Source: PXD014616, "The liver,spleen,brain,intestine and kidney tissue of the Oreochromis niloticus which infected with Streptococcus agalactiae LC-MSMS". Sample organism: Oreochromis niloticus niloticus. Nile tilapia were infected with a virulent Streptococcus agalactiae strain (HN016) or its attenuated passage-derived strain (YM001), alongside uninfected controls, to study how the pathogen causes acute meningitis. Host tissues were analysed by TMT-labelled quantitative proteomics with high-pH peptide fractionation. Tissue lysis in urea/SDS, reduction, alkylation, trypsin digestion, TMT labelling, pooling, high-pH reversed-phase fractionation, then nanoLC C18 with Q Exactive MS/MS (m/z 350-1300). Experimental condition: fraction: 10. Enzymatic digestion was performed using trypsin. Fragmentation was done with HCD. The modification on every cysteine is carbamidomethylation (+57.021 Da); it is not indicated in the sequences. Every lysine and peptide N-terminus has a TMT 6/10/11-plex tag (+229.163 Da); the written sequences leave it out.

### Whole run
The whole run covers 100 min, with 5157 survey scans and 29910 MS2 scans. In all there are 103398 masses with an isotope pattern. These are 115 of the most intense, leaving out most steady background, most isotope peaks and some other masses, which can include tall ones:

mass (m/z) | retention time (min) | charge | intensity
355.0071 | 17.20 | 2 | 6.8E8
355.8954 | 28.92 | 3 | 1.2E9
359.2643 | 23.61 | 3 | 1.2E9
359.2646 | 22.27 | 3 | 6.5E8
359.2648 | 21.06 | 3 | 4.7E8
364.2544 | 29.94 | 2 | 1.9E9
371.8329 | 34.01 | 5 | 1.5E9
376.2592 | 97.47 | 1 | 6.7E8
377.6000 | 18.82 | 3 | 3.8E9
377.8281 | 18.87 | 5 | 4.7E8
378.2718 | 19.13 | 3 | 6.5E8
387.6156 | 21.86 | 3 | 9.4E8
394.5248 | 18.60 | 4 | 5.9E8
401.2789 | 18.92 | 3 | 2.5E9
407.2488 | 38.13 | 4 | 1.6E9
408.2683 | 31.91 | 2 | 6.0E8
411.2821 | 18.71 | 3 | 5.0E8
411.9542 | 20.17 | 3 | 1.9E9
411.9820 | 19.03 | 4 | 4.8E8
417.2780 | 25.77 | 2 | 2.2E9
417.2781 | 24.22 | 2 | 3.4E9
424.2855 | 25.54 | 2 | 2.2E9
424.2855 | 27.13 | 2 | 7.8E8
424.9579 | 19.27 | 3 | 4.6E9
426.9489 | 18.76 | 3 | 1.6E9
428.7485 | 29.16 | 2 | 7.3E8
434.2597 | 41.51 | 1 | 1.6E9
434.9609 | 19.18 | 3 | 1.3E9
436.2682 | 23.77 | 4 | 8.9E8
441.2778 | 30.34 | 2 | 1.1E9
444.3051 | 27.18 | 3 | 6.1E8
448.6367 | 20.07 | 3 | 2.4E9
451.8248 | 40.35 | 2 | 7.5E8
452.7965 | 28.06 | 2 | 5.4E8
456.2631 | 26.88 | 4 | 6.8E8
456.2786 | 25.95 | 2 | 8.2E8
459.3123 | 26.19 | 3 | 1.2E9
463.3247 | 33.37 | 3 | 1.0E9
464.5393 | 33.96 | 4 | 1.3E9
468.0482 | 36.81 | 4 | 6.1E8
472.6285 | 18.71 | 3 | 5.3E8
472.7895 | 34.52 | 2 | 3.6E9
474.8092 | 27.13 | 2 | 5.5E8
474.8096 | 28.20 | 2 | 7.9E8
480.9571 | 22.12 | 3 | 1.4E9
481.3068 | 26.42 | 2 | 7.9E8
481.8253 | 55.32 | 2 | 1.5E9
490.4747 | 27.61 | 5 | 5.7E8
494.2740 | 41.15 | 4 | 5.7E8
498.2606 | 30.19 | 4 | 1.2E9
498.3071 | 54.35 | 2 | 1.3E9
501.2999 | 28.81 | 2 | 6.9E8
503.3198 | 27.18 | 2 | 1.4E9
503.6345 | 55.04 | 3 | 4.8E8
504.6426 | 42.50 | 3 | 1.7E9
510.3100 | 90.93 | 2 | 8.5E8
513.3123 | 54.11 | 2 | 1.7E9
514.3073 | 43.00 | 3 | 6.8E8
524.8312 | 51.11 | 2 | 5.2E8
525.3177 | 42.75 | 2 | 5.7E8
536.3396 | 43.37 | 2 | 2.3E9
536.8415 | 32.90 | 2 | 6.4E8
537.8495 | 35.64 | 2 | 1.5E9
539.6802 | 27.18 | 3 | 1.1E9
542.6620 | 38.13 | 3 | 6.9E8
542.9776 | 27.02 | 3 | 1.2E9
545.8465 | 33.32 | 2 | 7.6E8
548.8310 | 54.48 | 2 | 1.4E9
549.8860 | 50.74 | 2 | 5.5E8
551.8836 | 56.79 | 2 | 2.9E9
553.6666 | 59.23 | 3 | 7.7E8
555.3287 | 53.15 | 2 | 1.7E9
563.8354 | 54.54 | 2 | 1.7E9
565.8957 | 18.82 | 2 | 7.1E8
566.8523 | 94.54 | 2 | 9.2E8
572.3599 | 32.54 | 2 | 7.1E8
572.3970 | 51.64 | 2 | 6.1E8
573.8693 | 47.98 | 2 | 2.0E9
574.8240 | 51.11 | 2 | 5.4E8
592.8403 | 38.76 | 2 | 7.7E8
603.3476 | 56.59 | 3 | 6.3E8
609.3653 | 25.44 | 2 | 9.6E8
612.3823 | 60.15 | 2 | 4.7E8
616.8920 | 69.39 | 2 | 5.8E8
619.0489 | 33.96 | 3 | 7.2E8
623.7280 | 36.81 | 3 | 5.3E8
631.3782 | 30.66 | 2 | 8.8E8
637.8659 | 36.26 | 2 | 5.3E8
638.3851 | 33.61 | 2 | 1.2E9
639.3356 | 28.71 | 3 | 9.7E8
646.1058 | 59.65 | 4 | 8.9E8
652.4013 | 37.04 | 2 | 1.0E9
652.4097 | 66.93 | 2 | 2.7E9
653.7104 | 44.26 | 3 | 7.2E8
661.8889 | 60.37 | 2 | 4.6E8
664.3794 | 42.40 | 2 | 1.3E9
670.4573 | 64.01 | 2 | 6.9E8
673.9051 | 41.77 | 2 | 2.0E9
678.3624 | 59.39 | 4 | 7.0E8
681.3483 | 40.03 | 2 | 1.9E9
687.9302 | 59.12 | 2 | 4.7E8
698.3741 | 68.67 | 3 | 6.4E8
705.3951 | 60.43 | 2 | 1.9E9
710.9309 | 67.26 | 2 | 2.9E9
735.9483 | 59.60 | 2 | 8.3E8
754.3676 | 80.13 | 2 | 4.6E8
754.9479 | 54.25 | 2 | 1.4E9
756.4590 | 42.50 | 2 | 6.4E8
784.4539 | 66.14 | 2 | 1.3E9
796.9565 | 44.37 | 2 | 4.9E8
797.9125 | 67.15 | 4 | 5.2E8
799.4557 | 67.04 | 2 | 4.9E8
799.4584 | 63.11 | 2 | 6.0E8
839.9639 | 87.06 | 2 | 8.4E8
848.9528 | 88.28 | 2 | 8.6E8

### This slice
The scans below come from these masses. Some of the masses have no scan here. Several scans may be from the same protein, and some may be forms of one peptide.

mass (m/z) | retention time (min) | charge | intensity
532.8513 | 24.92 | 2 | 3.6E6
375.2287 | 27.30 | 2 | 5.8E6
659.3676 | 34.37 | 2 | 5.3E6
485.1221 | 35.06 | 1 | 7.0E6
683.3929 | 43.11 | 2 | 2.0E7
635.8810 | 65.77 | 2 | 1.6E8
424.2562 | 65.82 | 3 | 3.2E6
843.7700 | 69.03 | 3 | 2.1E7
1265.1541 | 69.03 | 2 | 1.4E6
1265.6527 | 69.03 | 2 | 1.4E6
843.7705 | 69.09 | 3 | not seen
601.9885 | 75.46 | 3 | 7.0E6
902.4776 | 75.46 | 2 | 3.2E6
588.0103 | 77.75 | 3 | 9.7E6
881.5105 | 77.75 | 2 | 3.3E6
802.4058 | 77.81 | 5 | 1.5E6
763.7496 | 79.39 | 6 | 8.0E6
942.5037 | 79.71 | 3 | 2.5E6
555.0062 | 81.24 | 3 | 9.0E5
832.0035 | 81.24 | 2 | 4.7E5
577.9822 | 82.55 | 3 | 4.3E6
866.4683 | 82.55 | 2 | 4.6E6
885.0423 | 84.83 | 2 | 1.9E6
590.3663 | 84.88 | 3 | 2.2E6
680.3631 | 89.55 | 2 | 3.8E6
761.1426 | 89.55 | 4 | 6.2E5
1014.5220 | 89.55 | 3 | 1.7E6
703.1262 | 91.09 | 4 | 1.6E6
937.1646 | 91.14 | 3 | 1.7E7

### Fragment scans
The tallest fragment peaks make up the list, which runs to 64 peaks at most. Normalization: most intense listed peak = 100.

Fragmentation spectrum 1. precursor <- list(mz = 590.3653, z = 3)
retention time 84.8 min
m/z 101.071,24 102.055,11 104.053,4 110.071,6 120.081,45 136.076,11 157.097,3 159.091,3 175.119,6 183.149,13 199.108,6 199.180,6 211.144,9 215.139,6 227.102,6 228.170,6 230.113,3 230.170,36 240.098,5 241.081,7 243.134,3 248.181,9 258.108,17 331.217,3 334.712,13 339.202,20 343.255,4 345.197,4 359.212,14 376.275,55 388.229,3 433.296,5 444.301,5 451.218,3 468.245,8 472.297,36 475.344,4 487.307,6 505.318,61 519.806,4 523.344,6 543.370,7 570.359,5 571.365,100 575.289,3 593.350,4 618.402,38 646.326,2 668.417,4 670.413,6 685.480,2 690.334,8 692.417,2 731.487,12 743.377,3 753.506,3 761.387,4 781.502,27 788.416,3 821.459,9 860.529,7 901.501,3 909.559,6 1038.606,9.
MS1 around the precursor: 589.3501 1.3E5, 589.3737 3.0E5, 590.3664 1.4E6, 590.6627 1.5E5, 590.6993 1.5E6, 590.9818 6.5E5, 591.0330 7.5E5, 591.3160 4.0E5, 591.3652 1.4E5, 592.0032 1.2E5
Likeliest peptide: ELVPLQELIEK (near certain)
From: MOB kinase activator 1Bb (LOC100706667, A0A669EHB8)
Assigned peaks:
m/z 101.071: Q immonium
m/z 102.055: E immonium
m/z 183.149: int. PL-CO
m/z 211.144: int. PL
m/z 215.139: int. EL-CO
m/z 230.113: int. QE-CO
m/z 230.170: whole tag
m/z 240.098: int. QE-H2O
m/z 243.134: int. EL
m/z 258.108: int. QE
m/z 331.217: a1
m/z 339.202: int. PLQ
m/z 359.212: b1
m/z 376.275: y1
m/z 444.301: a2
m/z 468.245: int. PLQE
m/z 472.297: b2
m/z 487.307: y2-H2O
m/z 505.318: y2
m/z 543.370: a3
m/z 571.365: b3
m/z 618.402: y3
m/z 668.417: b4
m/z 731.487: y4
m/z 753.506: a5
m/z 781.502: b5
m/z 860.529: y5
m/z 909.559: b6
m/z 1038.606: b7

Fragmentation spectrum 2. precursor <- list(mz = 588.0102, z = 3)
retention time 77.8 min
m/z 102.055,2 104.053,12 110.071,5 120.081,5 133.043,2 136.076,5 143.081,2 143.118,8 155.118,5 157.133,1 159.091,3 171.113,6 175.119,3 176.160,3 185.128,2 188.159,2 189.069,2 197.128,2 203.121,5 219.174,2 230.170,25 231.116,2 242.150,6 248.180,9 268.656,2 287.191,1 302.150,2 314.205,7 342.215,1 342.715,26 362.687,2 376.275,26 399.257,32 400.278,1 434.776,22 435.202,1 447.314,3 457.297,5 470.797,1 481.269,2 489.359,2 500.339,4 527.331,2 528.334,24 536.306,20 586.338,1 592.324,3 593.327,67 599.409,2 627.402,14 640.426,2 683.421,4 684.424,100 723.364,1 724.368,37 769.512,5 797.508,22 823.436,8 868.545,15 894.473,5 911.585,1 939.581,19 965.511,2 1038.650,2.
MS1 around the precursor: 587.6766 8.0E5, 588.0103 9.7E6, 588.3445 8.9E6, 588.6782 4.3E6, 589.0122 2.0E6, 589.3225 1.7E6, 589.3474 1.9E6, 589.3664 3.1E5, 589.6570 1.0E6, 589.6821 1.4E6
Likeliest peptide: GLGAVGLAAVMGCK (near certain)
From: Alcohol dehydrogenase 8b (LOC100702802, I3KTT7)
Assigned peaks:
m/z 104.053: M immonium
m/z 133.043: C(cam) immonium
m/z 143.081: int. AA
m/z 143.118: int. LG-CO
m/z 157.133: int. LA-CO
m/z 171.113: int. LG
m/z 185.128: int. LA
m/z 189.069: int. MG
m/z 203.121: int. VM-CO
m/z 230.170: whole tag
m/z 231.116: int. VM
m/z 242.150: int. LGA
m/z 268.656: y2(2+)
m/z 287.191: b1
m/z 362.687: y4(2+)
m/z 376.275: y1
m/z 400.278: b2
m/z 457.297: b3
m/z 500.339: a4
m/z 528.334: b4
m/z 536.306: y2
m/z 593.327: y3
m/z 599.409: a5
m/z 627.402: b5
m/z 684.424: b6
m/z 724.368: y4
m/z 769.512: a7
m/z 797.508: b7
m/z 823.436: y5
m/z 868.545: b8
m/z 894.473: y6
m/z 911.585: a9
m/z 939.581: b9
m/z 965.511: y7
m/z 1038.650: b10

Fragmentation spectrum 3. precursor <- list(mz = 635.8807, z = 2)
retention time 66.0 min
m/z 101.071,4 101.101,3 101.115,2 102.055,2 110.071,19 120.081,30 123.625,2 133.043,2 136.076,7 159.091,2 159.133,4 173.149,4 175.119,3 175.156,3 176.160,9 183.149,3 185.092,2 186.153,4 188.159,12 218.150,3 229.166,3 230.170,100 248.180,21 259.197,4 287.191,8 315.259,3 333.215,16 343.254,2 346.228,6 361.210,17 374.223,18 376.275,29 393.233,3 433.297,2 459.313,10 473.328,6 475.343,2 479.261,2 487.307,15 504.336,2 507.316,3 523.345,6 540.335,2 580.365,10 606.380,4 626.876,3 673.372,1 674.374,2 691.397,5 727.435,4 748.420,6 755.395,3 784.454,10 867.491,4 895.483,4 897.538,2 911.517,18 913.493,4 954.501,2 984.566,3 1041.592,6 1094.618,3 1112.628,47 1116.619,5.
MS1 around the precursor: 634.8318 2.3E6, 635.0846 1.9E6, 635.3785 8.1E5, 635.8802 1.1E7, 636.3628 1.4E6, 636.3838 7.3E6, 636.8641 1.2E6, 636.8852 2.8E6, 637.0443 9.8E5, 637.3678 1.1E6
Likeliest peptide: GSLFGGFK (near certain)
From: Alcohol dehydrogenase 8b (LOC100702802, I3KTT7)
Assigned peaks:
m/z 120.081: F immonium
m/z 230.170: whole tag
m/z 259.197: a1
m/z 287.191: b1
m/z 346.228: a2
m/z 374.223: b2
m/z 376.275: y1
m/z 459.313: a3
m/z 487.307: b3
m/z 523.345: y2
m/z 580.365: y3
m/z 626.876: p-H2O(2+)
m/z 691.397: b5
m/z 748.420: b6
m/z 784.454: y5
m/z 867.491: a7
m/z 895.483: b7
m/z 897.538: y6
m/z 984.566: y7

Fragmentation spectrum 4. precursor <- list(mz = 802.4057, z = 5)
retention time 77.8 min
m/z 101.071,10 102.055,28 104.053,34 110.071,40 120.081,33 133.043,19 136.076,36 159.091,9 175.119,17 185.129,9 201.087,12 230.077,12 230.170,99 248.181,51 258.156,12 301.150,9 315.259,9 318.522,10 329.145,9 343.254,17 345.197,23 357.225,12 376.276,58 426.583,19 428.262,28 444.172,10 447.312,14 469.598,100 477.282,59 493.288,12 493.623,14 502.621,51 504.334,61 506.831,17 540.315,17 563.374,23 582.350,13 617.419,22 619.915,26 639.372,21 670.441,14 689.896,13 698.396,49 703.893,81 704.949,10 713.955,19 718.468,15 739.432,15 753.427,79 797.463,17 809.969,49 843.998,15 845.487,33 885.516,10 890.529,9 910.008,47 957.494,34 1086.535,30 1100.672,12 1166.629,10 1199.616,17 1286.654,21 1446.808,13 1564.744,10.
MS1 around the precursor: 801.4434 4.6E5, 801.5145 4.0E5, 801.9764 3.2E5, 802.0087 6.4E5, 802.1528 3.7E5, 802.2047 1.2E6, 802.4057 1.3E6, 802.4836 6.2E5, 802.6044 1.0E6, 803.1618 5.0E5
Likeliest peptide: DHNKPINEVLAEMTNGGVDYSLECVGNVAVM[+15.9949]R picked at isotope +2 (toss-up) or DHNKPINEVLAEM[+15.9949]TNGGVDYSLECVGNVAVMR picked at isotope +2 (long shot) or DHNKPINEVLAEM[+15.9949]TN[+0.9840]GGVDYSLECVGNVAVMR picked at isotope +1 (long shot)
From: Alcohol dehydrogenase 8b (LOC100702802, I3KTT7)
Assigned peaks for the first candidate:
m/z 102.055: E immonium
m/z 104.053: M immonium
m/z 110.071: H immonium
m/z 133.043: C(cam) immonium
m/z 136.076: Y immonium
m/z 175.119: y1
m/z 185.129: int. LA
m/z 201.087: int. AE
m/z 230.170: whole tag
m/z 258.156: y2-CH4SO
m/z 318.522: b4(3+)
m/z 329.145: int. GGVD
m/z 345.197: b1
m/z 357.225: y3-CH4SO
m/z 426.583: b7(3+)
m/z 428.262: y4-CH4SO
m/z 469.598: b8(3+)
m/z 477.282: b4(2+)
m/z 502.621: b9(3+)
m/z 540.315: b10(3+)
m/z 582.350: b6(2+)
m/z 639.372: b7(2+)
m/z 698.396: y7-CH4SO
m/z 703.893: b8(2+)
m/z 753.427: b9(2+)
m/z 797.463: y8-CH4SO
m/z 809.969: b10(2+)
m/z 845.487: b11(2+)
m/z 910.008: b12(2+)
m/z 957.494: y9-CH4SO
m/z 1086.535: y10-CH4SO
m/z 1199.616: y11-CH4SO
m/z 1286.654: y12-CH4SO
m/z 1564.744: b24-NH3(2+)

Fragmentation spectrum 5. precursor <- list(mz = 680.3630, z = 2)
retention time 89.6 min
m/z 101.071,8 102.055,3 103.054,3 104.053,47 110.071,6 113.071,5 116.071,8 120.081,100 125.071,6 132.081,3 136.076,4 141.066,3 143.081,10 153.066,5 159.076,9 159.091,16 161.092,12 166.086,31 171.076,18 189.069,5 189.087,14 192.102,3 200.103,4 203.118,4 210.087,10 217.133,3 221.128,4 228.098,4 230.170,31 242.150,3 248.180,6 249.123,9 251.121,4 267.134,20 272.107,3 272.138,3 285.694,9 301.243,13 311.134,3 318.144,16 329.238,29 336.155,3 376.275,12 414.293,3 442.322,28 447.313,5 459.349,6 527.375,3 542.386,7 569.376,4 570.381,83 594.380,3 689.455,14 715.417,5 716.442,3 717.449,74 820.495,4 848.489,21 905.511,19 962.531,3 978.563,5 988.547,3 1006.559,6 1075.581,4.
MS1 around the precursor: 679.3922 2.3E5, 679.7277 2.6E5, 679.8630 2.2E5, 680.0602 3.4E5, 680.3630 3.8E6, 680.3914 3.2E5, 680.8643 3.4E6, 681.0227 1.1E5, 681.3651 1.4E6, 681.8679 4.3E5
Likeliest peptide: VLQFMGTSTF (near certain)
From: Alcohol dehydrogenase 8b (LOC100702802, I3KTT7)
Assigned peaks:
m/z 101.071: Q immonium
m/z 104.053: M immonium
m/z 120.081: F immonium
m/z 141.066: int. GT-H2O
m/z 159.076: int. GT
m/z 161.092: int. TS-CO
m/z 166.086: y1
m/z 171.076: int. TS-H2O
m/z 189.069: int. MG
m/z 189.087: int. TS
m/z 230.170: whole tag
m/z 242.150: int. LQ
m/z 249.123: y2-H2O
m/z 267.134: y2
m/z 301.243: a1
m/z 329.238: b1
m/z 336.155: y3-H2O
m/z 442.322: b2
m/z 542.386: a3
m/z 570.381: b3
m/z 689.455: a4
m/z 717.449: b4
m/z 820.495: a5
m/z 848.489: b5
m/z 905.511: b6
m/z 978.563: a7
m/z 988.547: b7-H2O
m/z 1006.559: b7
m/z 1075.581: b8-H2O

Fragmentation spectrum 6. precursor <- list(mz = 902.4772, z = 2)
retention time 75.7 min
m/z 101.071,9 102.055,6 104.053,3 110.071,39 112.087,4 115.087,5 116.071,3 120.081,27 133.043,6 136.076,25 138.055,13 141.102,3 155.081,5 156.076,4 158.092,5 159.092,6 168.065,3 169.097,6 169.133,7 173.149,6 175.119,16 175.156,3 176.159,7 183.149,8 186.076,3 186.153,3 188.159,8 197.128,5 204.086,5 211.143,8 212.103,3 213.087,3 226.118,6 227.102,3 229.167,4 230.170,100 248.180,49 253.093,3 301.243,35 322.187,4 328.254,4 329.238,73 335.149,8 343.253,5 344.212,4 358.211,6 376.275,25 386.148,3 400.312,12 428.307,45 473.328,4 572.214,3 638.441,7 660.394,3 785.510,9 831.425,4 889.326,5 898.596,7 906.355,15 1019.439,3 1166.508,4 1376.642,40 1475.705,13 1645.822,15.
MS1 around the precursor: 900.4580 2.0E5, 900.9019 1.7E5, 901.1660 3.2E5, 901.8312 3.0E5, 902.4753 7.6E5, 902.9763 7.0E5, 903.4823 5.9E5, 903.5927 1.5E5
Likeliest peptide: VVPLFLPQCGECR (near certain)
From: a variant or close relative of Alcohol dehydrogenase 8b (LOC100702802, I3KTT7)
Assigned peaks:
m/z 101.071: Q immonium
m/z 102.055: E immonium
m/z 112.087: R-NH3 immonium
m/z 120.081: F immonium
m/z 133.043: C(cam) immonium
m/z 158.092: y1-NH3
m/z 169.133: int. VP-CO
m/z 175.119: y1
m/z 183.149: int. PL-CO
m/z 197.128: int. VP
m/z 211.143: int. PL
m/z 226.118: int. PQ
m/z 230.170: whole tag
m/z 301.243: a1
m/z 329.238: b1
m/z 335.149: y2
m/z 358.211: int. PLF
m/z 386.148: int. PQC
m/z 400.312: a2
m/z 428.307: b2
m/z 572.214: int. PQCGE
m/z 638.441: b4
m/z 785.510: b5
m/z 889.326: y7-NH3
m/z 898.596: b6
m/z 906.355: y7
m/z 1019.439: y8
m/z 1166.508: y9
m/z 1376.642: y11
m/z 1475.705: y12

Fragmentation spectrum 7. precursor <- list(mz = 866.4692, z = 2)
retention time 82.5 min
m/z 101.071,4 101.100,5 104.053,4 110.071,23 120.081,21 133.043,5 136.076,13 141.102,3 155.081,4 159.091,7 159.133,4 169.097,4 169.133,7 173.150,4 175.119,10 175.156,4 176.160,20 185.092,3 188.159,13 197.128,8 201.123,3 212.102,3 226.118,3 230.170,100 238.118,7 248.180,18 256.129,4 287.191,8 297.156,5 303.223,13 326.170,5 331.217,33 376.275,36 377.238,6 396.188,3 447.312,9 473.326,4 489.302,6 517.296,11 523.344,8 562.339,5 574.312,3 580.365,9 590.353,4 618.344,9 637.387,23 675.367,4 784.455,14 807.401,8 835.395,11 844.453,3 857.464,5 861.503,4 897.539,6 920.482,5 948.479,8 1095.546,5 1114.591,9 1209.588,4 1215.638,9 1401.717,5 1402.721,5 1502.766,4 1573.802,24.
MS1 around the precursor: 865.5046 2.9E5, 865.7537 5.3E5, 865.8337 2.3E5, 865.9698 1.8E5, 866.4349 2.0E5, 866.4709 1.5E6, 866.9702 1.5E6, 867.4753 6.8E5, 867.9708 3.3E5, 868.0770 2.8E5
Likeliest peptide: TWTGCLFGGFK (near certain)
From: a variant or close relative of Alcohol dehydrogenase 8b (LOC100702802, I3KTT7)
Assigned peaks:
m/z 120.081: F immonium
m/z 133.043: C(cam) immonium
m/z 159.091: W immonium
m/z 230.170: whole tag
m/z 303.223: a1
m/z 331.217: b1
m/z 376.275: y1
m/z 489.302: a2
m/z 517.296: b2
m/z 523.344: y2
m/z 580.365: y3
m/z 590.353: a3
m/z 618.344: b3
m/z 637.387: y4
m/z 675.367: b4
m/z 784.455: y5
m/z 807.401: a5
m/z 835.395: b5
m/z 857.464: p-H2O(2+)
m/z 897.539: y6
m/z 920.482: a6
m/z 948.479: b6
m/z 1095.546: b7
m/z 1114.591: y8
m/z 1209.588: b9
m/z 1215.638: y9
m/z 1401.717: y10
m/z 1402.721: y10 iso1

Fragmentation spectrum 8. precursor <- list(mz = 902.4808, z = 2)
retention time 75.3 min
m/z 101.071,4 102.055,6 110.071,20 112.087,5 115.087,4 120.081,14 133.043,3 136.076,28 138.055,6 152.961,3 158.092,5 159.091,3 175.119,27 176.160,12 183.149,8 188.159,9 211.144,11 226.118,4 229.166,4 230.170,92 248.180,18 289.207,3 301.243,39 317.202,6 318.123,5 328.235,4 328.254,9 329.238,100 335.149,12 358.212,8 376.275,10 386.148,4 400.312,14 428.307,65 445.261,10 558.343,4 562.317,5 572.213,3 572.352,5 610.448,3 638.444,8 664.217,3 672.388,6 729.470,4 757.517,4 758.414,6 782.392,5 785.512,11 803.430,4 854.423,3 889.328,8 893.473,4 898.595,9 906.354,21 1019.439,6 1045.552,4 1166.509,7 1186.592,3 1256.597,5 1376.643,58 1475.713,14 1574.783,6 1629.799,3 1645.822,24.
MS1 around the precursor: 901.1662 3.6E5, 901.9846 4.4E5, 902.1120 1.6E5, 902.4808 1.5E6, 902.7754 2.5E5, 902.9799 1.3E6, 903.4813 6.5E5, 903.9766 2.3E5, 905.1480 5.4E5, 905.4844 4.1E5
The same precursor as scan 6 and at about the same time. The peaks in common include that scan's b6, y1, y2, y7, y8, y9, y11 and y12.
Likeliest peptide: VVPLFLPQCGECR (near certain)
From: a variant or close relative of Alcohol dehydrogenase 8b (LOC100702802, I3KTT7)
Assigned peaks:
m/z 101.071: Q immonium
m/z 102.055: E immonium
m/z 112.087: R-NH3 immonium
m/z 120.081: F immonium
m/z 133.043: C(cam) immonium
m/z 158.092: y1-NH3
m/z 175.119: y1
m/z 183.149: int. PL-CO
m/z 211.144: int. PL
m/z 226.118: int. PQ
m/z 230.170: whole tag
m/z 301.243: a1
m/z 318.123: y2-NH3
m/z 329.238: b1
m/z 335.149: y2
m/z 358.212: int. PLF
m/z 386.148: int. PQC
m/z 400.312: a2
m/z 428.307: b2
m/z 572.213: int. PQCGE
m/z 610.448: a4
m/z 638.444: b4
m/z 664.217: y5-NH3
m/z 757.517: a5
m/z 785.512: b5
m/z 889.328: y7-NH3
m/z 893.473: p-H2O(2+)
m/z 898.595: b6
m/z 906.354: y7
m/z 1019.439: y8
m/z 1166.509: y9
m/z 1376.643: y11
m/z 1475.713: y12

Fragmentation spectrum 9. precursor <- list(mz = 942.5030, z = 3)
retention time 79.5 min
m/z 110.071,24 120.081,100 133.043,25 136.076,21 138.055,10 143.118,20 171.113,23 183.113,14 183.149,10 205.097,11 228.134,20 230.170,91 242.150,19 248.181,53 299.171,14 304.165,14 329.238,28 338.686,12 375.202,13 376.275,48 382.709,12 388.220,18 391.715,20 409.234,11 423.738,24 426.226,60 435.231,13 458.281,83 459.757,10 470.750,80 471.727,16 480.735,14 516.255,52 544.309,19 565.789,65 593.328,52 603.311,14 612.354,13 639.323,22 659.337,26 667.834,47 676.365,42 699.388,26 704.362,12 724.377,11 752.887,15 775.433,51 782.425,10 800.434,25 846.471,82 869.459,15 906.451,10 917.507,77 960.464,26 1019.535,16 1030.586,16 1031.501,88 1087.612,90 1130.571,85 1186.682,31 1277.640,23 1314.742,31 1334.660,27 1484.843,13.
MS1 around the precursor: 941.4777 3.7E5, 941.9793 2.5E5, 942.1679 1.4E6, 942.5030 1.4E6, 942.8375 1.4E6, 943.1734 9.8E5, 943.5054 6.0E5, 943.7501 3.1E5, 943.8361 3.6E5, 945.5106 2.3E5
Likeliest peptide: VEPGSTCAVFGLGAVGLAAVM[+15.9949]GCK (very likely)
From: Alcohol dehydrogenase 8b (LOC100702802, I3KTT7)
Assigned peaks:
m/z 120.081: F immonium
m/z 133.043: C(cam) immonium
m/z 228.134: int. GLG
m/z 230.170: whole tag
m/z 242.150: int. LGA
m/z 299.171: int. GLGA
m/z 304.165: int. VFG
m/z 329.238: b1
m/z 375.202: int. AVFG
m/z 376.275: y1
m/z 458.281: b2
m/z 593.328: y3
m/z 612.354: b4
m/z 676.365: y4-CH4SO
m/z 699.388: b5
m/z 775.433: y5-CH4SO
m/z 782.425: b6-H2O
m/z 800.434: b6
m/z 846.471: y6-CH4SO
m/z 917.507: y7-CH4SO
m/z 960.464: b7
m/z 1030.586: y8-CH4SO
m/z 1031.501: b8
m/z 1087.612: y9-CH4SO
m/z 1130.571: b9
m/z 1186.682: y10-CH4SO
m/z 1277.640: b10
m/z 1314.742: y12-CH4SO
m/z 1334.660: b11
m/z 1484.843: y14-CH4SO

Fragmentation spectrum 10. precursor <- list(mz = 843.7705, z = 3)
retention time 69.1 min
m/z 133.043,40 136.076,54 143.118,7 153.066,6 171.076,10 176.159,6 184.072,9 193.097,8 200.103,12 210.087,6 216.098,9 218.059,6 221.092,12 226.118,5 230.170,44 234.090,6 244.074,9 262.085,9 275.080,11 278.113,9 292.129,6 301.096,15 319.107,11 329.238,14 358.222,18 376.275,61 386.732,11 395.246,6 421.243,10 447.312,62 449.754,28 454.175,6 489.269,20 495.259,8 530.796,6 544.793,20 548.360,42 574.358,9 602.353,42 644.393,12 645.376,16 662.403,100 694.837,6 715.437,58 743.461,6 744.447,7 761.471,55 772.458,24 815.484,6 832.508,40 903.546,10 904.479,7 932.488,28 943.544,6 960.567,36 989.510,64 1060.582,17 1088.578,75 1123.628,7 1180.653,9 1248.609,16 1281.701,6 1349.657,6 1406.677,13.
Likeliest peptide: VCLLGCGVCTGYGAAVNTAK (near certain)
From: Alcohol dehydrogenase 8b (LOC100702802, I3KTT7)
Assigned peaks:
m/z 133.043: C(cam) immonium
m/z 136.076: Y immonium
m/z 193.097: int. GY-CO
m/z 200.103: int. GAA
m/z 216.098: int. NT
m/z 218.059: int. GC
m/z 221.092: int. GY
m/z 230.170: whole tag
m/z 234.090: int. CT-CO
m/z 244.074: int. CT-H2O
m/z 262.085: int. CT
m/z 275.080: int. GCG
m/z 278.113: int. GYG
m/z 292.129: int. YGA
m/z 301.096: int. CTG-H2O
m/z 319.107: int. CTG
m/z 329.238: b1
m/z 376.275: y1
m/z 447.312: y2
m/z 489.269: b2
m/z 548.360: y3
m/z 574.358: a3
m/z 602.353: b3
m/z 644.393: y4-H2O
m/z 645.376: y4-NH3
m/z 662.403: y4
m/z 715.437: b4
m/z 743.461: y5-H2O
m/z 744.447: y5-NH3
m/z 761.471: y5
m/z 772.458: b5
m/z 815.484: y6-NH3
m/z 832.508: y6
m/z 903.546: y7
m/z 932.488: b6
m/z 943.544: y8-NH3
m/z 960.567: y8
m/z 989.510: b7
m/z 1060.582: a8
m/z 1088.578: b8
m/z 1123.628: y9
m/z 1180.653: y10
m/z 1248.609: b9
m/z 1281.701: y11
m/z 1349.657: b10
m/z 1406.677: b11

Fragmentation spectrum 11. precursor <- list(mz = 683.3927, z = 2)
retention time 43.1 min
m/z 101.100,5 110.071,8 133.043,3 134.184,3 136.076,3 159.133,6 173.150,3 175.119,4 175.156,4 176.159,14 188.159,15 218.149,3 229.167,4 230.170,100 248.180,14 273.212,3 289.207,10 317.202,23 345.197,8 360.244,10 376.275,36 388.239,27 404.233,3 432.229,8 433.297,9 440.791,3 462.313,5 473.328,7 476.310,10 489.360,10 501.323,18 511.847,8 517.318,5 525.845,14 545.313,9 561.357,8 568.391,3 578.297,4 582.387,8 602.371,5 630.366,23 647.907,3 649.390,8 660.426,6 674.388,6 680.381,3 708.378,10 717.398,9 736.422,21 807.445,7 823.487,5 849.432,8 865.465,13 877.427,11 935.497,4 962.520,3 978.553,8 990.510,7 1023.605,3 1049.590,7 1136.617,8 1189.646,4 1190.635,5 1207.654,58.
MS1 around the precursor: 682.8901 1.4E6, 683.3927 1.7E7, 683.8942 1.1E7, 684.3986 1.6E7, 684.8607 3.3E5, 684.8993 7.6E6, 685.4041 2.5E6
Likeliest peptide: SALESCIK (near certain)
From: Alcohol dehydrogenase 8b (LOC100702802, I3KTT7)
Assigned peaks:
m/z 133.043: C(cam) immonium
m/z 230.170: whole tag
m/z 289.207: a1
m/z 317.202: b1
m/z 360.244: a2
m/z 376.275: y1
m/z 388.239: b2
m/z 473.328: a3
m/z 489.360: y2
m/z 501.323: b3
m/z 602.371: a4
m/z 630.366: b4
m/z 649.390: y3
m/z 674.388: p-H2O(2+)
m/z 717.398: b5
m/z 736.422: y4
m/z 849.432: a6
m/z 865.465: y5
m/z 877.427: b6
m/z 962.520: a7
m/z 978.553: y6
m/z 990.510: b7
m/z 1049.590: y7

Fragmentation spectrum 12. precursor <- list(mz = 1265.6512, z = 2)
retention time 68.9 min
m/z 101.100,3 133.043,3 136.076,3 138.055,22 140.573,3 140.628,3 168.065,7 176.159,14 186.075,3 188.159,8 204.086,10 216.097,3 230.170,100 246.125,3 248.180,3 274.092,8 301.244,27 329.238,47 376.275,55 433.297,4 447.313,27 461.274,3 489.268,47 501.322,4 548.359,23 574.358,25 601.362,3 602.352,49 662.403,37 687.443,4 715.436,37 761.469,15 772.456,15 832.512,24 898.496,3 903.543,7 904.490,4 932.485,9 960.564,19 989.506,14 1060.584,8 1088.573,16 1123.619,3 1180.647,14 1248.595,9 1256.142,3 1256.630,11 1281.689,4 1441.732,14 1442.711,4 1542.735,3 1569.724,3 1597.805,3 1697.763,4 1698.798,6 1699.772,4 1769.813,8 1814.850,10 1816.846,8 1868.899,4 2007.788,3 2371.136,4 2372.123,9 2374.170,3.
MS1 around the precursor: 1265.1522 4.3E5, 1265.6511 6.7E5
Likeliest peptide: VCLLGCGVCTGYGAAVNTAK picked at isotope +1 (near certain)
From: Alcohol dehydrogenase 8b (LOC100702802, I3KTT7)
Assigned peaks:
m/z 133.043: C(cam) immonium
m/z 136.076: Y immonium
m/z 216.097: int. NT
m/z 230.170: whole tag
m/z 301.244: a1
m/z 329.238: b1
m/z 376.275: y1
m/z 447.313: y2
m/z 461.274: a2
m/z 489.268: b2
m/z 548.359: y3
m/z 574.358: a3
m/z 602.352: b3
m/z 662.403: y4
m/z 687.443: a4
m/z 715.436: b4
m/z 761.469: y5
m/z 772.456: b5
m/z 832.512: y6
m/z 903.543: y7
m/z 904.490: a6
m/z 932.485: b6
m/z 960.564: y8
m/z 989.506: b7
m/z 1060.584: a8
m/z 1088.573: b8
m/z 1123.619: y9
m/z 1180.647: y10
m/z 1248.595: b9
m/z 1256.142: p-H2O(2+)
m/z 1256.630: p-NH3(2+)
m/z 1281.689: y11
m/z 1441.732: y12
m/z 1569.724: b12
m/z 1597.805: y14
m/z 1814.850: y16

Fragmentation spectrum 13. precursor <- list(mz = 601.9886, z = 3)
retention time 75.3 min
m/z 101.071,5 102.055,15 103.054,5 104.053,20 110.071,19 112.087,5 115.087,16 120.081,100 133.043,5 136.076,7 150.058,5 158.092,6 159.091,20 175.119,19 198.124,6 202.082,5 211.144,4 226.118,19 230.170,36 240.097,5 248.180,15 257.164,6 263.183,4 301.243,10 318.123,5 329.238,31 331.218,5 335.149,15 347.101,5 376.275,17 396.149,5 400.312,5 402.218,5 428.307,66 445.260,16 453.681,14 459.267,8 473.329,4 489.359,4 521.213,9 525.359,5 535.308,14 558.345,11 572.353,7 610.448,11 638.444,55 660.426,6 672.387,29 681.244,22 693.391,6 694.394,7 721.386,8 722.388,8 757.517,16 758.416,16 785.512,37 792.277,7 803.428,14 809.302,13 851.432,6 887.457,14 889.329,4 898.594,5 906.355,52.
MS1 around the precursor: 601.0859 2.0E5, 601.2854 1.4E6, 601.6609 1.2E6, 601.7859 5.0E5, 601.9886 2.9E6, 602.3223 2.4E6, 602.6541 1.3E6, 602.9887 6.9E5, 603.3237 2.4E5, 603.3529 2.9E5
The same neutral mass as scan 8, at another charge and at about the same time. Shared peaks include that scan's b1, b2, b4, b5, b6, y1, y2 and y7.
Likeliest peptide: VVPLFLPQCGECR (near certain)
From: a variant or close relative of Alcohol dehydrogenase 8b (LOC100702802, I3KTT7)
Assigned peaks:
m/z 101.071: Q immonium
m/z 102.055: E immonium
m/z 112.087: R-NH3 immonium
m/z 120.081: F immonium
m/z 133.043: C(cam) immonium
m/z 158.092: y1-NH3
m/z 175.119: y1
m/z 198.124: int. PQ-CO
m/z 211.144: int. PL
m/z 226.118: int. PQ
m/z 230.170: whole tag
m/z 301.243: a1
m/z 318.123: y2-NH3
m/z 329.238: b1
m/z 335.149: y2
m/z 347.101: int. CGE
m/z 396.149: y6-H2O(2+)
m/z 400.312: a2
m/z 428.307: b2
m/z 453.681: y7(2+)
m/z 521.213: y4
m/z 525.359: b3
m/z 610.448: a4
m/z 638.444: b4
m/z 681.244: y5
m/z 757.517: a5
m/z 785.512: b5
m/z 792.277: y6-NH3
m/z 809.302: y6
m/z 889.329: y7-NH3
m/z 898.594: b6
m/z 906.355: y7

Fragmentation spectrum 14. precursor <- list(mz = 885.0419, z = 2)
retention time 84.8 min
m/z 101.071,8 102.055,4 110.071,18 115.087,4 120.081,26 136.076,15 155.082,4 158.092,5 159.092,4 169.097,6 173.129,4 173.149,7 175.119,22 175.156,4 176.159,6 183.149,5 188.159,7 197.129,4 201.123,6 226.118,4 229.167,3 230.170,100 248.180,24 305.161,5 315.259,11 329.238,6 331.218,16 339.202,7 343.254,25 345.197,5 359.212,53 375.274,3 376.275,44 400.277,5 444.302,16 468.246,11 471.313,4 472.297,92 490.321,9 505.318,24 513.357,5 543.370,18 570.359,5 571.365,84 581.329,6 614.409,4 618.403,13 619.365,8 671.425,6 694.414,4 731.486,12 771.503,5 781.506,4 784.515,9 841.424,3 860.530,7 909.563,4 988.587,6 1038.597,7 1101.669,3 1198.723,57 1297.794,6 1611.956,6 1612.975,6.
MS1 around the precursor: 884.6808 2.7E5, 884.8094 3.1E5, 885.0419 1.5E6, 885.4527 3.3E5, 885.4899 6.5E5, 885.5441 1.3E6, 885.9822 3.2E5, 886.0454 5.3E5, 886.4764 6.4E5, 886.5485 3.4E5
Same neutral mass as scan 1, at another charge and at about the same time. Recurring here: that scan's b5, b6, b7, y1, y2, y3, y4 and y5.
Likeliest peptide: ELVPLQELIEK (near certain)
From: MOB kinase activator 1Bb (LOC100706667, A0A669EHB8)
Assigned peaks:
m/z 101.071: Q immonium
m/z 102.055: E immonium
m/z 197.129: int. VP
m/z 230.170: whole tag
m/z 331.218: a1
m/z 339.202: int. PLQ
m/z 359.212: b1
m/z 376.275: y1
m/z 444.302: a2
m/z 468.246: int. PLQE
m/z 472.297: b2
m/z 505.318: y2
m/z 543.370: a3
m/z 571.365: b3
m/z 581.329: int. PLQEL
m/z 618.403: y3
m/z 694.414: int. PLQELI
m/z 731.486: y4
m/z 781.506: b5
m/z 860.530: y5
m/z 909.563: b6
m/z 988.587: y6
m/z 1038.597: b7
m/z 1101.669: y7
m/z 1198.723: y8
m/z 1297.794: y9

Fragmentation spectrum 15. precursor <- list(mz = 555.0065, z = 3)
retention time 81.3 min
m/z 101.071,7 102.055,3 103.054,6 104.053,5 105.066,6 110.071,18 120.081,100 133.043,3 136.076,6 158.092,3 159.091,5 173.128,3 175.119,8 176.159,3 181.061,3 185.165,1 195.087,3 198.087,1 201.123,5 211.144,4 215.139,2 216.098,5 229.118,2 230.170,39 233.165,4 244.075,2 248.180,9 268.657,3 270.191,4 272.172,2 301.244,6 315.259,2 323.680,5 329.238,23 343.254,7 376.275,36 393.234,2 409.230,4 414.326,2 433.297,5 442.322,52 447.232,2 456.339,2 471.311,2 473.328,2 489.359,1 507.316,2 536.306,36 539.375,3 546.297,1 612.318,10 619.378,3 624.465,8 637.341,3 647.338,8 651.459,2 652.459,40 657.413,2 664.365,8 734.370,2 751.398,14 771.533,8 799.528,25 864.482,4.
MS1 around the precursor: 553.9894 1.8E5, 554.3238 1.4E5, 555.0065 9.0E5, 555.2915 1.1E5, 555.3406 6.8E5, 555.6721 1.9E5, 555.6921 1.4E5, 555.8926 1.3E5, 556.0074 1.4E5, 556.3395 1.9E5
Likeliest peptide: VIPLFLSQCK (near certain)
From: a variant or close relative of Alcohol dehydrogenase 8b (LOC100702802, I3KTT7)
Assigned peaks:
m/z 101.071: Q immonium
m/z 120.081: F immonium
m/z 133.043: C(cam) immonium
m/z 173.128: int. LS-CO
m/z 198.087: int. SQ-H2O
m/z 201.123: int. LS
m/z 211.144: int. IP
m/z 216.098: int. SQ
m/z 230.170: whole tag
m/z 268.657: y2(2+)
m/z 301.244: a1
m/z 329.238: b1
m/z 376.275: y1
m/z 414.326: a2
m/z 442.322: b2
m/z 536.306: y2
m/z 539.375: b3
m/z 624.465: a4
m/z 647.338: y3-NH3
m/z 652.459: b4
m/z 664.365: y3
m/z 734.370: y4-NH3
m/z 751.398: y4
m/z 771.533: a5
m/z 799.528: b5
m/z 864.482: y5

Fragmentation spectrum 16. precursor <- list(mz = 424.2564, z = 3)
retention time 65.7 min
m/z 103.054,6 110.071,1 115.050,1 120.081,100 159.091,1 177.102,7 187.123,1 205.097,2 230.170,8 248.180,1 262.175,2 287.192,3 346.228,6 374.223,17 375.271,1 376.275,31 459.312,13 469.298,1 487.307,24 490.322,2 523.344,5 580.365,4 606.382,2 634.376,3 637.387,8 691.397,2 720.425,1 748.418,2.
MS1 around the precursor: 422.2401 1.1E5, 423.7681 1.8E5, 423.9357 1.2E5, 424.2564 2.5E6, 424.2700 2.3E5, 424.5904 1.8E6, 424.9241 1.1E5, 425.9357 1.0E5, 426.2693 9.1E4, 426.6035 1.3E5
Same neutral mass as scan 3, at another charge and at about the same time. The peaks in common include scan 3's b1, b2, b3, b5, b6, y1, y2 and y3.
Likeliest peptide: GSLFGGFK (near certain)
From: Alcohol dehydrogenase 8b (LOC100702802, I3KTT7)
Assigned peaks:
m/z 115.050: int. GG
m/z 120.081: F immonium
m/z 177.102: int. FG-CO
m/z 205.097: int. FG
m/z 230.170: whole tag
m/z 262.175: y2(2+)
m/z 287.192: b1
m/z 346.228: a2
m/z 374.223: b2
m/z 376.275: y1
m/z 459.312: a3
m/z 469.298: b3-H2O
m/z 487.307: b3
m/z 523.344: y2
m/z 580.365: y3
m/z 606.382: a4
m/z 634.376: b4
m/z 637.387: y4
m/z 691.397: b5
m/z 720.425: a6
m/z 748.418: b6

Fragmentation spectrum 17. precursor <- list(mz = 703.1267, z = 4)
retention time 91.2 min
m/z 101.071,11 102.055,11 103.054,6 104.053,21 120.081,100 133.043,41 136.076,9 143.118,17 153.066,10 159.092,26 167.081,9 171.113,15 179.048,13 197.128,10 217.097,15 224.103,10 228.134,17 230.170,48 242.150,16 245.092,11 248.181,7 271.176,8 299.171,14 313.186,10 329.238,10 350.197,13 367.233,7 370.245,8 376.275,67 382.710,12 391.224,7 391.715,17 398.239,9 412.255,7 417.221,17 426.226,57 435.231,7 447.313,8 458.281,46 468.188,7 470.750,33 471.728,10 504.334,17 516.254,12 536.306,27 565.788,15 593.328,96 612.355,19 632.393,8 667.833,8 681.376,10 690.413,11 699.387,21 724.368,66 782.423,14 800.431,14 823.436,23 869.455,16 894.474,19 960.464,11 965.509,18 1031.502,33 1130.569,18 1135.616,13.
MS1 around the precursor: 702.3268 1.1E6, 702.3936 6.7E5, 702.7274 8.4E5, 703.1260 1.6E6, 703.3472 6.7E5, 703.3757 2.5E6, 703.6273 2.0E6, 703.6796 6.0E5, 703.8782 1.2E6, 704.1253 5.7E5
Against scan 9, the neutral mass is about 16.01 Da lighter. Recurring here: that scan's b4, b5, b6, b7, b8, b9, y1 and y3.
Likeliest peptide: VEPGSTCAVFGLGAVGLAAVMGCK (near certain)
From: Alcohol dehydrogenase 8b (LOC100702802, I3KTT7)
Assigned peaks:
m/z 102.055: E immonium
m/z 104.053: M immonium
m/z 120.081: F immonium
m/z 133.043: C(cam) immonium
m/z 143.118: int. AV-CO
m/z 171.113: int. AV
m/z 228.134: int. GLG
m/z 230.170: whole tag
m/z 242.150: int. LGA
m/z 299.171: int. GLGA
m/z 313.186: int. GLAA
m/z 329.238: b1
m/z 376.275: y1
m/z 458.281: b2
m/z 536.306: y2
m/z 593.328: y3
m/z 612.355: b4
m/z 681.376: b5-H2O
m/z 699.387: b5
m/z 724.368: y4
m/z 782.423: b6-H2O
m/z 800.431: b6
m/z 823.436: y5
m/z 894.474: y6
m/z 960.464: b7
m/z 965.509: y7
m/z 1031.502: b8
m/z 1130.569: b9
m/z 1135.616: y9

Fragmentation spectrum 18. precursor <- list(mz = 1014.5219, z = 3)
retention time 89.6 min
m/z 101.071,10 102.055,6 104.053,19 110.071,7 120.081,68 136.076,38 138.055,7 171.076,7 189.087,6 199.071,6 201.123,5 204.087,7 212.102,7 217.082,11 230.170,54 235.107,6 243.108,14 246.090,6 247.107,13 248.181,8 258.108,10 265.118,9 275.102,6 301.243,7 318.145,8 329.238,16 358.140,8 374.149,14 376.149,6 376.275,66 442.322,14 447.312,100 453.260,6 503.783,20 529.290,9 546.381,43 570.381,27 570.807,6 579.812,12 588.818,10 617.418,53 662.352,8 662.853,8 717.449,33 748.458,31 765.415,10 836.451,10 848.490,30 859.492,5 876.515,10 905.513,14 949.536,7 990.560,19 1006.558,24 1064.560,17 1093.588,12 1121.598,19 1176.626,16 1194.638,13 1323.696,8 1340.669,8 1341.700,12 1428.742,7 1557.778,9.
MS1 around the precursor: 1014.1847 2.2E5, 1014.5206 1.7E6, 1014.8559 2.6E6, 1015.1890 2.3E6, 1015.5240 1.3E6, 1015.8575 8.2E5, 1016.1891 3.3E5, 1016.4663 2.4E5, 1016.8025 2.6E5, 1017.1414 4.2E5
Against scan 5, this peptide measures about 1681.83 Da heavier. The two peak together, so the shorter may have broken off the longer in the ion source. Recurring here: scan 5's b1, b2, b3, b4, b5, b6 and b7.
Likeliest peptide: VLQFMGTSTFSEYTVMNQMAVAK (near certain)
From: Alcohol dehydrogenase 8b (LOC100702802, I3KTT7)
Assigned peaks:
m/z 101.071: Q immonium
m/z 102.055: E immonium
m/z 104.053: M immonium
m/z 120.081: F immonium
m/z 136.076: Y immonium
m/z 171.076: int. TS-H2O
m/z 189.087: int. TS
m/z 199.071: int. SE-H2O
m/z 201.123: int. TV
m/z 217.082: int. SE
m/z 230.170: whole tag
m/z 235.107: int. FS
m/z 243.108: int. NQ
m/z 246.090: int. MN
m/z 247.107: int. YT-H2O
m/z 265.118: int. YT
m/z 301.243: a1
m/z 329.238: b1
m/z 374.149: int. MNQ
m/z 376.275: y1
m/z 442.322: b2
m/z 447.312: y2
m/z 546.381: y3
m/z 570.381: b3
m/z 617.418: y4
m/z 717.449: b4
m/z 748.458: y5
m/z 848.490: b5
m/z 859.492: y6-NH3
m/z 876.515: y6
m/z 905.513: b6
m/z 990.560: y7
m/z 1006.558: b7
m/z 1093.588: b8
m/z 1121.598: y8
m/z 1176.626: b9-H2O
m/z 1194.638: b9
m/z 1323.696: b10-H2O
m/z 1341.700: b10
m/z 1428.742: b11
m/z 1557.778: b12

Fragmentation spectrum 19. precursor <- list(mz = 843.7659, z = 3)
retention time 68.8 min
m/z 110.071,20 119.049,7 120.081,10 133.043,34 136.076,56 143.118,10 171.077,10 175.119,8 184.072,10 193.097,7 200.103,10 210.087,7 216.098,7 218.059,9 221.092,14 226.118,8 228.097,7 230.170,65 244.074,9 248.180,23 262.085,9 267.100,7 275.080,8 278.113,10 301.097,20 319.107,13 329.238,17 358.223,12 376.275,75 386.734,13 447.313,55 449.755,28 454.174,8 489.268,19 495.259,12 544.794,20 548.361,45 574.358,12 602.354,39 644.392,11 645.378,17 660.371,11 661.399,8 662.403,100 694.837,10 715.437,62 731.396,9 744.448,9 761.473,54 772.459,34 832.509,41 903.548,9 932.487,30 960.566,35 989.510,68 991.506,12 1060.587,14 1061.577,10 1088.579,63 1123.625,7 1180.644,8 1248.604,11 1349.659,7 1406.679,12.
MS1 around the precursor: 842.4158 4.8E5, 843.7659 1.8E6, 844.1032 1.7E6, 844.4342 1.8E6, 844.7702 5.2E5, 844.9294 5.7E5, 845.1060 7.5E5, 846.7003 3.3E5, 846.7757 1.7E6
The same precursor as scan 10 and at about the same time. The peaks in common include scan 10's y3, y4, y5, y6, y7, y8, y9 and y10.
Likeliest peptide: VCLLGCGVCTGYGAAVNTAK (very likely)
From: Alcohol dehydrogenase 8b (LOC100702802, I3KTT7)
Assigned peaks:
m/z 133.043: C(cam) immonium
m/z 136.076: Y immonium
m/z 193.097: int. GY-CO
m/z 200.103: int. GAA
m/z 216.098: int. NT
m/z 218.059: int. GC
m/z 221.092: int. GY
m/z 230.170: whole tag
m/z 244.074: int. CT-H2O
m/z 262.085: int. CT
m/z 275.080: int. GCG
m/z 278.113: int. GYG
m/z 301.097: int. CTG-H2O
m/z 319.107: int. CTG
m/z 329.238: b1
m/z 376.275: y1
m/z 447.313: y2
m/z 489.268: b2
m/z 548.361: y3
m/z 574.358: a3
m/z 602.354: b3
m/z 644.392: y4-H2O
m/z 645.378: y4-NH3
m/z 662.403: y4
m/z 715.437: b4
m/z 744.448: y5-NH3
m/z 761.473: y5
m/z 772.459: b5
m/z 832.509: y6
m/z 903.548: y7
m/z 932.487: b6
m/z 960.566: y8
m/z 989.510: b7
m/z 1060.587: a8
m/z 1088.579: b8
m/z 1123.625: y9
m/z 1180.644: y10
m/z 1248.604: b9
m/z 1349.659: b10
m/z 1406.679: b11

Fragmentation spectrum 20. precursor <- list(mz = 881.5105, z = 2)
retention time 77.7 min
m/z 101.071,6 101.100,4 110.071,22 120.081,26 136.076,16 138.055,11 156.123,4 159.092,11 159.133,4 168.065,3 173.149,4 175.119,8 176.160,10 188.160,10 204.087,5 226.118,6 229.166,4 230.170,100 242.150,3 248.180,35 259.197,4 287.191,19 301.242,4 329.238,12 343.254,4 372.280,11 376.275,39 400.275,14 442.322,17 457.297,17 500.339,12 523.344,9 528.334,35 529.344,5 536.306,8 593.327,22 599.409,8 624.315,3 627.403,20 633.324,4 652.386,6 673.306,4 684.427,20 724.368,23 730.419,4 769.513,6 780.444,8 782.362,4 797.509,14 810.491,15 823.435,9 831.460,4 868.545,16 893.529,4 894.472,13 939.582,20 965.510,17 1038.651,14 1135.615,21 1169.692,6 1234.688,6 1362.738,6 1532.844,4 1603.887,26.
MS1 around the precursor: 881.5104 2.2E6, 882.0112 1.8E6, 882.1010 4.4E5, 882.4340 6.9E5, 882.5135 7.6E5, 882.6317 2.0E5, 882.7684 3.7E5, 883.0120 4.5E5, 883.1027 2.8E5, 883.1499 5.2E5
Same neutral mass as scan 2, at another charge and at about the same time. Shared peaks include scan 2's b10, y1, y2, y3, y4, y5, y6 and y7.
Likeliest peptide: GLGAVGLAAVMGCK (near certain)
From: Alcohol dehydrogenase 8b (LOC100702802, I3KTT7)
Assigned peaks:
m/z 230.170: whole tag
m/z 242.150: int. LGA
m/z 259.197: a1
m/z 287.191: b1
m/z 372.280: a2
m/z 376.275: y1
m/z 400.275: b2
m/z 457.297: b3
m/z 500.339: a4
m/z 528.334: b4
m/z 536.306: y2
m/z 593.327: y3
m/z 599.409: a5
m/z 627.403: b5
m/z 684.427: b6
m/z 724.368: y4
m/z 769.513: a7
m/z 797.509: b7
m/z 823.435: y5
m/z 868.545: b8
m/z 894.472: y6
m/z 939.582: b9
m/z 965.510: y7
m/z 1038.651: b10
m/z 1135.615: y9
m/z 1169.692: b11
m/z 1234.688: y10
m/z 1362.738: y12

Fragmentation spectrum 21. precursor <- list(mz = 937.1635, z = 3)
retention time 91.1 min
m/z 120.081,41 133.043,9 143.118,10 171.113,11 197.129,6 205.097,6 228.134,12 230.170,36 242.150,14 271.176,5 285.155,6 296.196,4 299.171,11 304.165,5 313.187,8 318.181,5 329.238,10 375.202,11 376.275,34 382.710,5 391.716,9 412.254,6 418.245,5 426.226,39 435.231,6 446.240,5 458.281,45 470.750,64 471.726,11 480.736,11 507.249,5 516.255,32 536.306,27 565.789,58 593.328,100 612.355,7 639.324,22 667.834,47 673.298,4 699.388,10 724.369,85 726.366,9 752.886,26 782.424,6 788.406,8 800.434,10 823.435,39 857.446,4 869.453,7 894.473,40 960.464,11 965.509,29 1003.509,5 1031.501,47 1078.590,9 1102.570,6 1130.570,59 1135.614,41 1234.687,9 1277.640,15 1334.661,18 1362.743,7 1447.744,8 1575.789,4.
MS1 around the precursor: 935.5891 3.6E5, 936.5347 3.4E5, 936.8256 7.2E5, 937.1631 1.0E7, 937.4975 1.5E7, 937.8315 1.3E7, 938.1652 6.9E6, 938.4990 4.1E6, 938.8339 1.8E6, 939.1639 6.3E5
Same neutral mass as scan 17, in a different charge state and at about the same time. Recurring here: scan 17's y1, y2, y3, y4, y5, y6, y7 and y9.
Likeliest peptide: VEPGSTCAVFGLGAVGLAAVMGCK (near certain)
From: Alcohol dehydrogenase 8b (LOC100702802, I3KTT7)
Assigned peaks:
m/z 120.081: F immonium
m/z 133.043: C(cam) immonium
m/z 143.118: int. AV-CO
m/z 171.113: int. AV
m/z 205.097: int. FG
m/z 228.134: int. GLG
m/z 230.170: whole tag
m/z 242.150: int. LGA
m/z 285.155: int. GAVG
m/z 299.171: int. GLGA
m/z 304.165: int. VFG
m/z 313.187: int. GLAA
m/z 318.181: int. AVF
m/z 329.238: b1
m/z 375.202: int. AVFG
m/z 376.275: y1
m/z 458.281: b2
m/z 536.306: y2
m/z 593.328: y3
m/z 612.355: b4
m/z 699.388: b5
m/z 724.369: y4
m/z 782.424: b6-H2O
m/z 800.434: b6
m/z 823.435: y5
m/z 894.473: y6
m/z 960.464: b7
m/z 965.509: y7
m/z 1003.509: a8
m/z 1031.501: b8
m/z 1078.590: y8
m/z 1102.570: a9
m/z 1130.570: b9
m/z 1135.614: y9
m/z 1234.687: y10
m/z 1277.640: b10
m/z 1334.661: b11
m/z 1362.743: y12
m/z 1447.744: b12
m/z 1575.789: b14

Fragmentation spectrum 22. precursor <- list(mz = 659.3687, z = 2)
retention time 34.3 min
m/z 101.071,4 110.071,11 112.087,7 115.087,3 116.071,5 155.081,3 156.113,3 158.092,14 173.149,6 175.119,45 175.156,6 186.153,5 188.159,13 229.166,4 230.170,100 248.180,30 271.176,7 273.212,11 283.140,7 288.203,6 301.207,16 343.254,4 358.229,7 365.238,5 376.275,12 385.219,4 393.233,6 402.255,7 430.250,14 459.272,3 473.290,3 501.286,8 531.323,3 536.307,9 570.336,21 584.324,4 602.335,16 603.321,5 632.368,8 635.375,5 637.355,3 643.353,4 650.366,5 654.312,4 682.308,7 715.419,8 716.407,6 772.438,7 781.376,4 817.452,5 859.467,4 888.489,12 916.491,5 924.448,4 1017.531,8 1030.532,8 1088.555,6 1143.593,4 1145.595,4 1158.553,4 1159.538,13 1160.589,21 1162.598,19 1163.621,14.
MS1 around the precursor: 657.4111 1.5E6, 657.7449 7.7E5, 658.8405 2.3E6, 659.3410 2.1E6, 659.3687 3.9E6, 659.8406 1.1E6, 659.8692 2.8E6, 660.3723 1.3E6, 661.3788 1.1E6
Likeliest peptide: AEATLGSGNLR (near certain)
From: MOB kinase activator 1Bb (LOC100706667, A0A669EHB8)
Assigned peaks:
m/z 112.087: R-NH3 immonium
m/z 158.092: y1-NH3
m/z 175.119: y1
m/z 230.170: whole tag
m/z 271.176: y2-NH3
m/z 273.212: a1
m/z 288.203: y2
m/z 301.207: b1
m/z 385.219: y3-NH3
m/z 402.255: a2
m/z 430.250: b2
m/z 473.290: a3
m/z 501.286: b3
m/z 584.324: b4-H2O
m/z 602.335: b4
m/z 603.321: y6
m/z 650.366: p-H2O(2+)
m/z 715.419: b5
m/z 716.407: y7
m/z 772.438: b6
m/z 817.452: y8
m/z 859.467: b7
m/z 888.489: y9
m/z 916.491: b8
m/z 1017.531: y10
m/z 1030.532: b9

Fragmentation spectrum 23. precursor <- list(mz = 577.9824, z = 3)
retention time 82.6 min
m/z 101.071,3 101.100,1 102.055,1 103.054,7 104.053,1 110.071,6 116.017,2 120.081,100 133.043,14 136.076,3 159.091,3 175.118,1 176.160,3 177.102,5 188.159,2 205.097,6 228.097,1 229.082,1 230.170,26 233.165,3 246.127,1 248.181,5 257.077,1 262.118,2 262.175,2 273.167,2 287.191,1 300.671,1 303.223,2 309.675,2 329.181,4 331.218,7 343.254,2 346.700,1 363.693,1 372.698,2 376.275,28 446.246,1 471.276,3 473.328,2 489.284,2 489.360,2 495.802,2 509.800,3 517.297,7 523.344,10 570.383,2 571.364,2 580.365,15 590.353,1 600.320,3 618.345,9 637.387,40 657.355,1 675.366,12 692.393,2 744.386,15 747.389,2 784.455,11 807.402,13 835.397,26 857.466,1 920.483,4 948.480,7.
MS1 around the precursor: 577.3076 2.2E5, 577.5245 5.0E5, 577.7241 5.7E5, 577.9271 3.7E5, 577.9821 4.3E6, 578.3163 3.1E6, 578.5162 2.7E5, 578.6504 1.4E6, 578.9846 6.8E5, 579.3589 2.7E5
Same neutral mass as scan 7, in a different charge state and at about the same time. Recurring here: that scan's b4, b5, b6, y1, y2, y3, y4 and y5.
Likeliest peptide: TWTGCLFGGFK (near certain)
From: a variant or close relative of Alcohol dehydrogenase 8b (LOC100702802, I3KTT7)
Assigned peaks:
m/z 120.081: F immonium
m/z 133.043: C(cam) immonium
m/z 159.091: W immonium
m/z 177.102: int. FG-CO
m/z 205.097: int. FG
m/z 230.170: whole tag
m/z 262.118: int. FGG
m/z 262.175: y2(2+)
m/z 303.223: a1
m/z 331.218: b1
m/z 376.275: y1
m/z 517.297: b2
m/z 523.344: y2
m/z 580.365: y3
m/z 590.353: a3
m/z 618.345: b3
m/z 637.387: y4
m/z 657.355: b4-H2O
m/z 675.366: b4
m/z 784.455: y5
m/z 807.402: a5
m/z 835.397: b5
m/z 920.483: a6
m/z 948.480: b6

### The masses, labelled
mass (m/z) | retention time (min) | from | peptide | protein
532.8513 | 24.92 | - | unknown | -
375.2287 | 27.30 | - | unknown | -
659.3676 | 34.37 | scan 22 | AEATLGSGNLR | MOB kinase activator 1Bb (A0A669EHB8)
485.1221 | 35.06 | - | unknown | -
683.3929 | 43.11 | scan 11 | SALESCIK | Alcohol dehydrogenase 8b (I3KTT7)
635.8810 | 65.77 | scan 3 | GSLFGGFK | Alcohol dehydrogenase 8b (I3KTT7)
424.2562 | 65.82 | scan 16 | GSLFGGFK | Alcohol dehydrogenase 8b (I3KTT7)
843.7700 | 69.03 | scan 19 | VCLLGCGVCTGYGAAVNTAK | Alcohol dehydrogenase 8b (I3KTT7)
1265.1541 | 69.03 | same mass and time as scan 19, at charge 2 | VCLLGCGVCTGYGAAVNTAK | Alcohol dehydrogenase 8b (I3KTT7)
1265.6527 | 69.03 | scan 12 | VCLLGCGVCTGYGAAVNTAK picked at isotope +1 | Alcohol dehydrogenase 8b (I3KTT7)
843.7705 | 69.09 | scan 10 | VCLLGCGVCTGYGAAVNTAK | Alcohol dehydrogenase 8b (I3KTT7)
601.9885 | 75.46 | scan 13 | VVPLFLPQCGECR | a variant or close relative of Alcohol dehydrogenase 8b (I3KTT7)
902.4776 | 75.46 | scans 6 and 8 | VVPLFLPQCGECR | a variant or close relative of Alcohol dehydrogenase 8b (I3KTT7)
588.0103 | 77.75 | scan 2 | GLGAVGLAAVMGCK | Alcohol dehydrogenase 8b (I3KTT7)
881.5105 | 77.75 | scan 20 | GLGAVGLAAVMGCK | Alcohol dehydrogenase 8b (I3KTT7)
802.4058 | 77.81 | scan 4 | DHNKPINEVLAEMTNGGVDYSLECVGNVAVM[+15.9949]R picked at isotope +2 (modification uncertain) | Alcohol dehydrogenase 8b (I3KTT7)
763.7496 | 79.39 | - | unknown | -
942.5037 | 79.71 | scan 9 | VEPGSTCAVFGLGAVGLAAVM[+15.9949]GCK | Alcohol dehydrogenase 8b (I3KTT7)
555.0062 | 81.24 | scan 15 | VIPLFLSQCK | a variant or close relative of Alcohol dehydrogenase 8b (I3KTT7)
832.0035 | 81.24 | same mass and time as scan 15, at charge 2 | VIPLFLSQCK | a variant or close relative of Alcohol dehydrogenase 8b (I3KTT7)
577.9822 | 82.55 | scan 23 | TWTGCLFGGFK | a variant or close relative of Alcohol dehydrogenase 8b (I3KTT7)
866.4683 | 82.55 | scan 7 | TWTGCLFGGFK | a variant or close relative of Alcohol dehydrogenase 8b (I3KTT7)
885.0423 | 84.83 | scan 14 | ELVPLQELIEK | MOB kinase activator 1Bb (A0A669EHB8)
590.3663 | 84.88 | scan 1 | ELVPLQELIEK | MOB kinase activator 1Bb (A0A669EHB8)
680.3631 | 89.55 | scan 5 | VLQFMGTSTF | Alcohol dehydrogenase 8b (I3KTT7)
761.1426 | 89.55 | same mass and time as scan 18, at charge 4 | VLQFMGTSTFSEYTVMNQMAVAK | Alcohol dehydrogenase 8b (I3KTT7)
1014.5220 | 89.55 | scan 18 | VLQFMGTSTFSEYTVMNQMAVAK | Alcohol dehydrogenase 8b (I3KTT7)
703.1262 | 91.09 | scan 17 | VEPGSTCAVFGLGAVGLAAVMGCK | Alcohol dehydrogenase 8b (I3KTT7)
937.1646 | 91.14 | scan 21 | VEPGSTCAVFGLGAVGLAAVMGCK | Alcohol dehydrogenase 8b (I3KTT7)

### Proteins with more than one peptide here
- Scans 1, 14 and 22: 2 peptides of MOB kinase activator 1Bb (LOC100706667, A0A669EHB8). These scans cover residues 36-46 and 204-214 of its 220 residues.
- Scans 2, 3, 4, 5, 6, 7, 8, 9, 10, 11, 12, 13, 15, 16, 17, 18, 19, 20, 21 and 23: 11 peptides of Alcohol dehydrogenase 8b (LOC100702802, I3KTT7) or of its close relatives.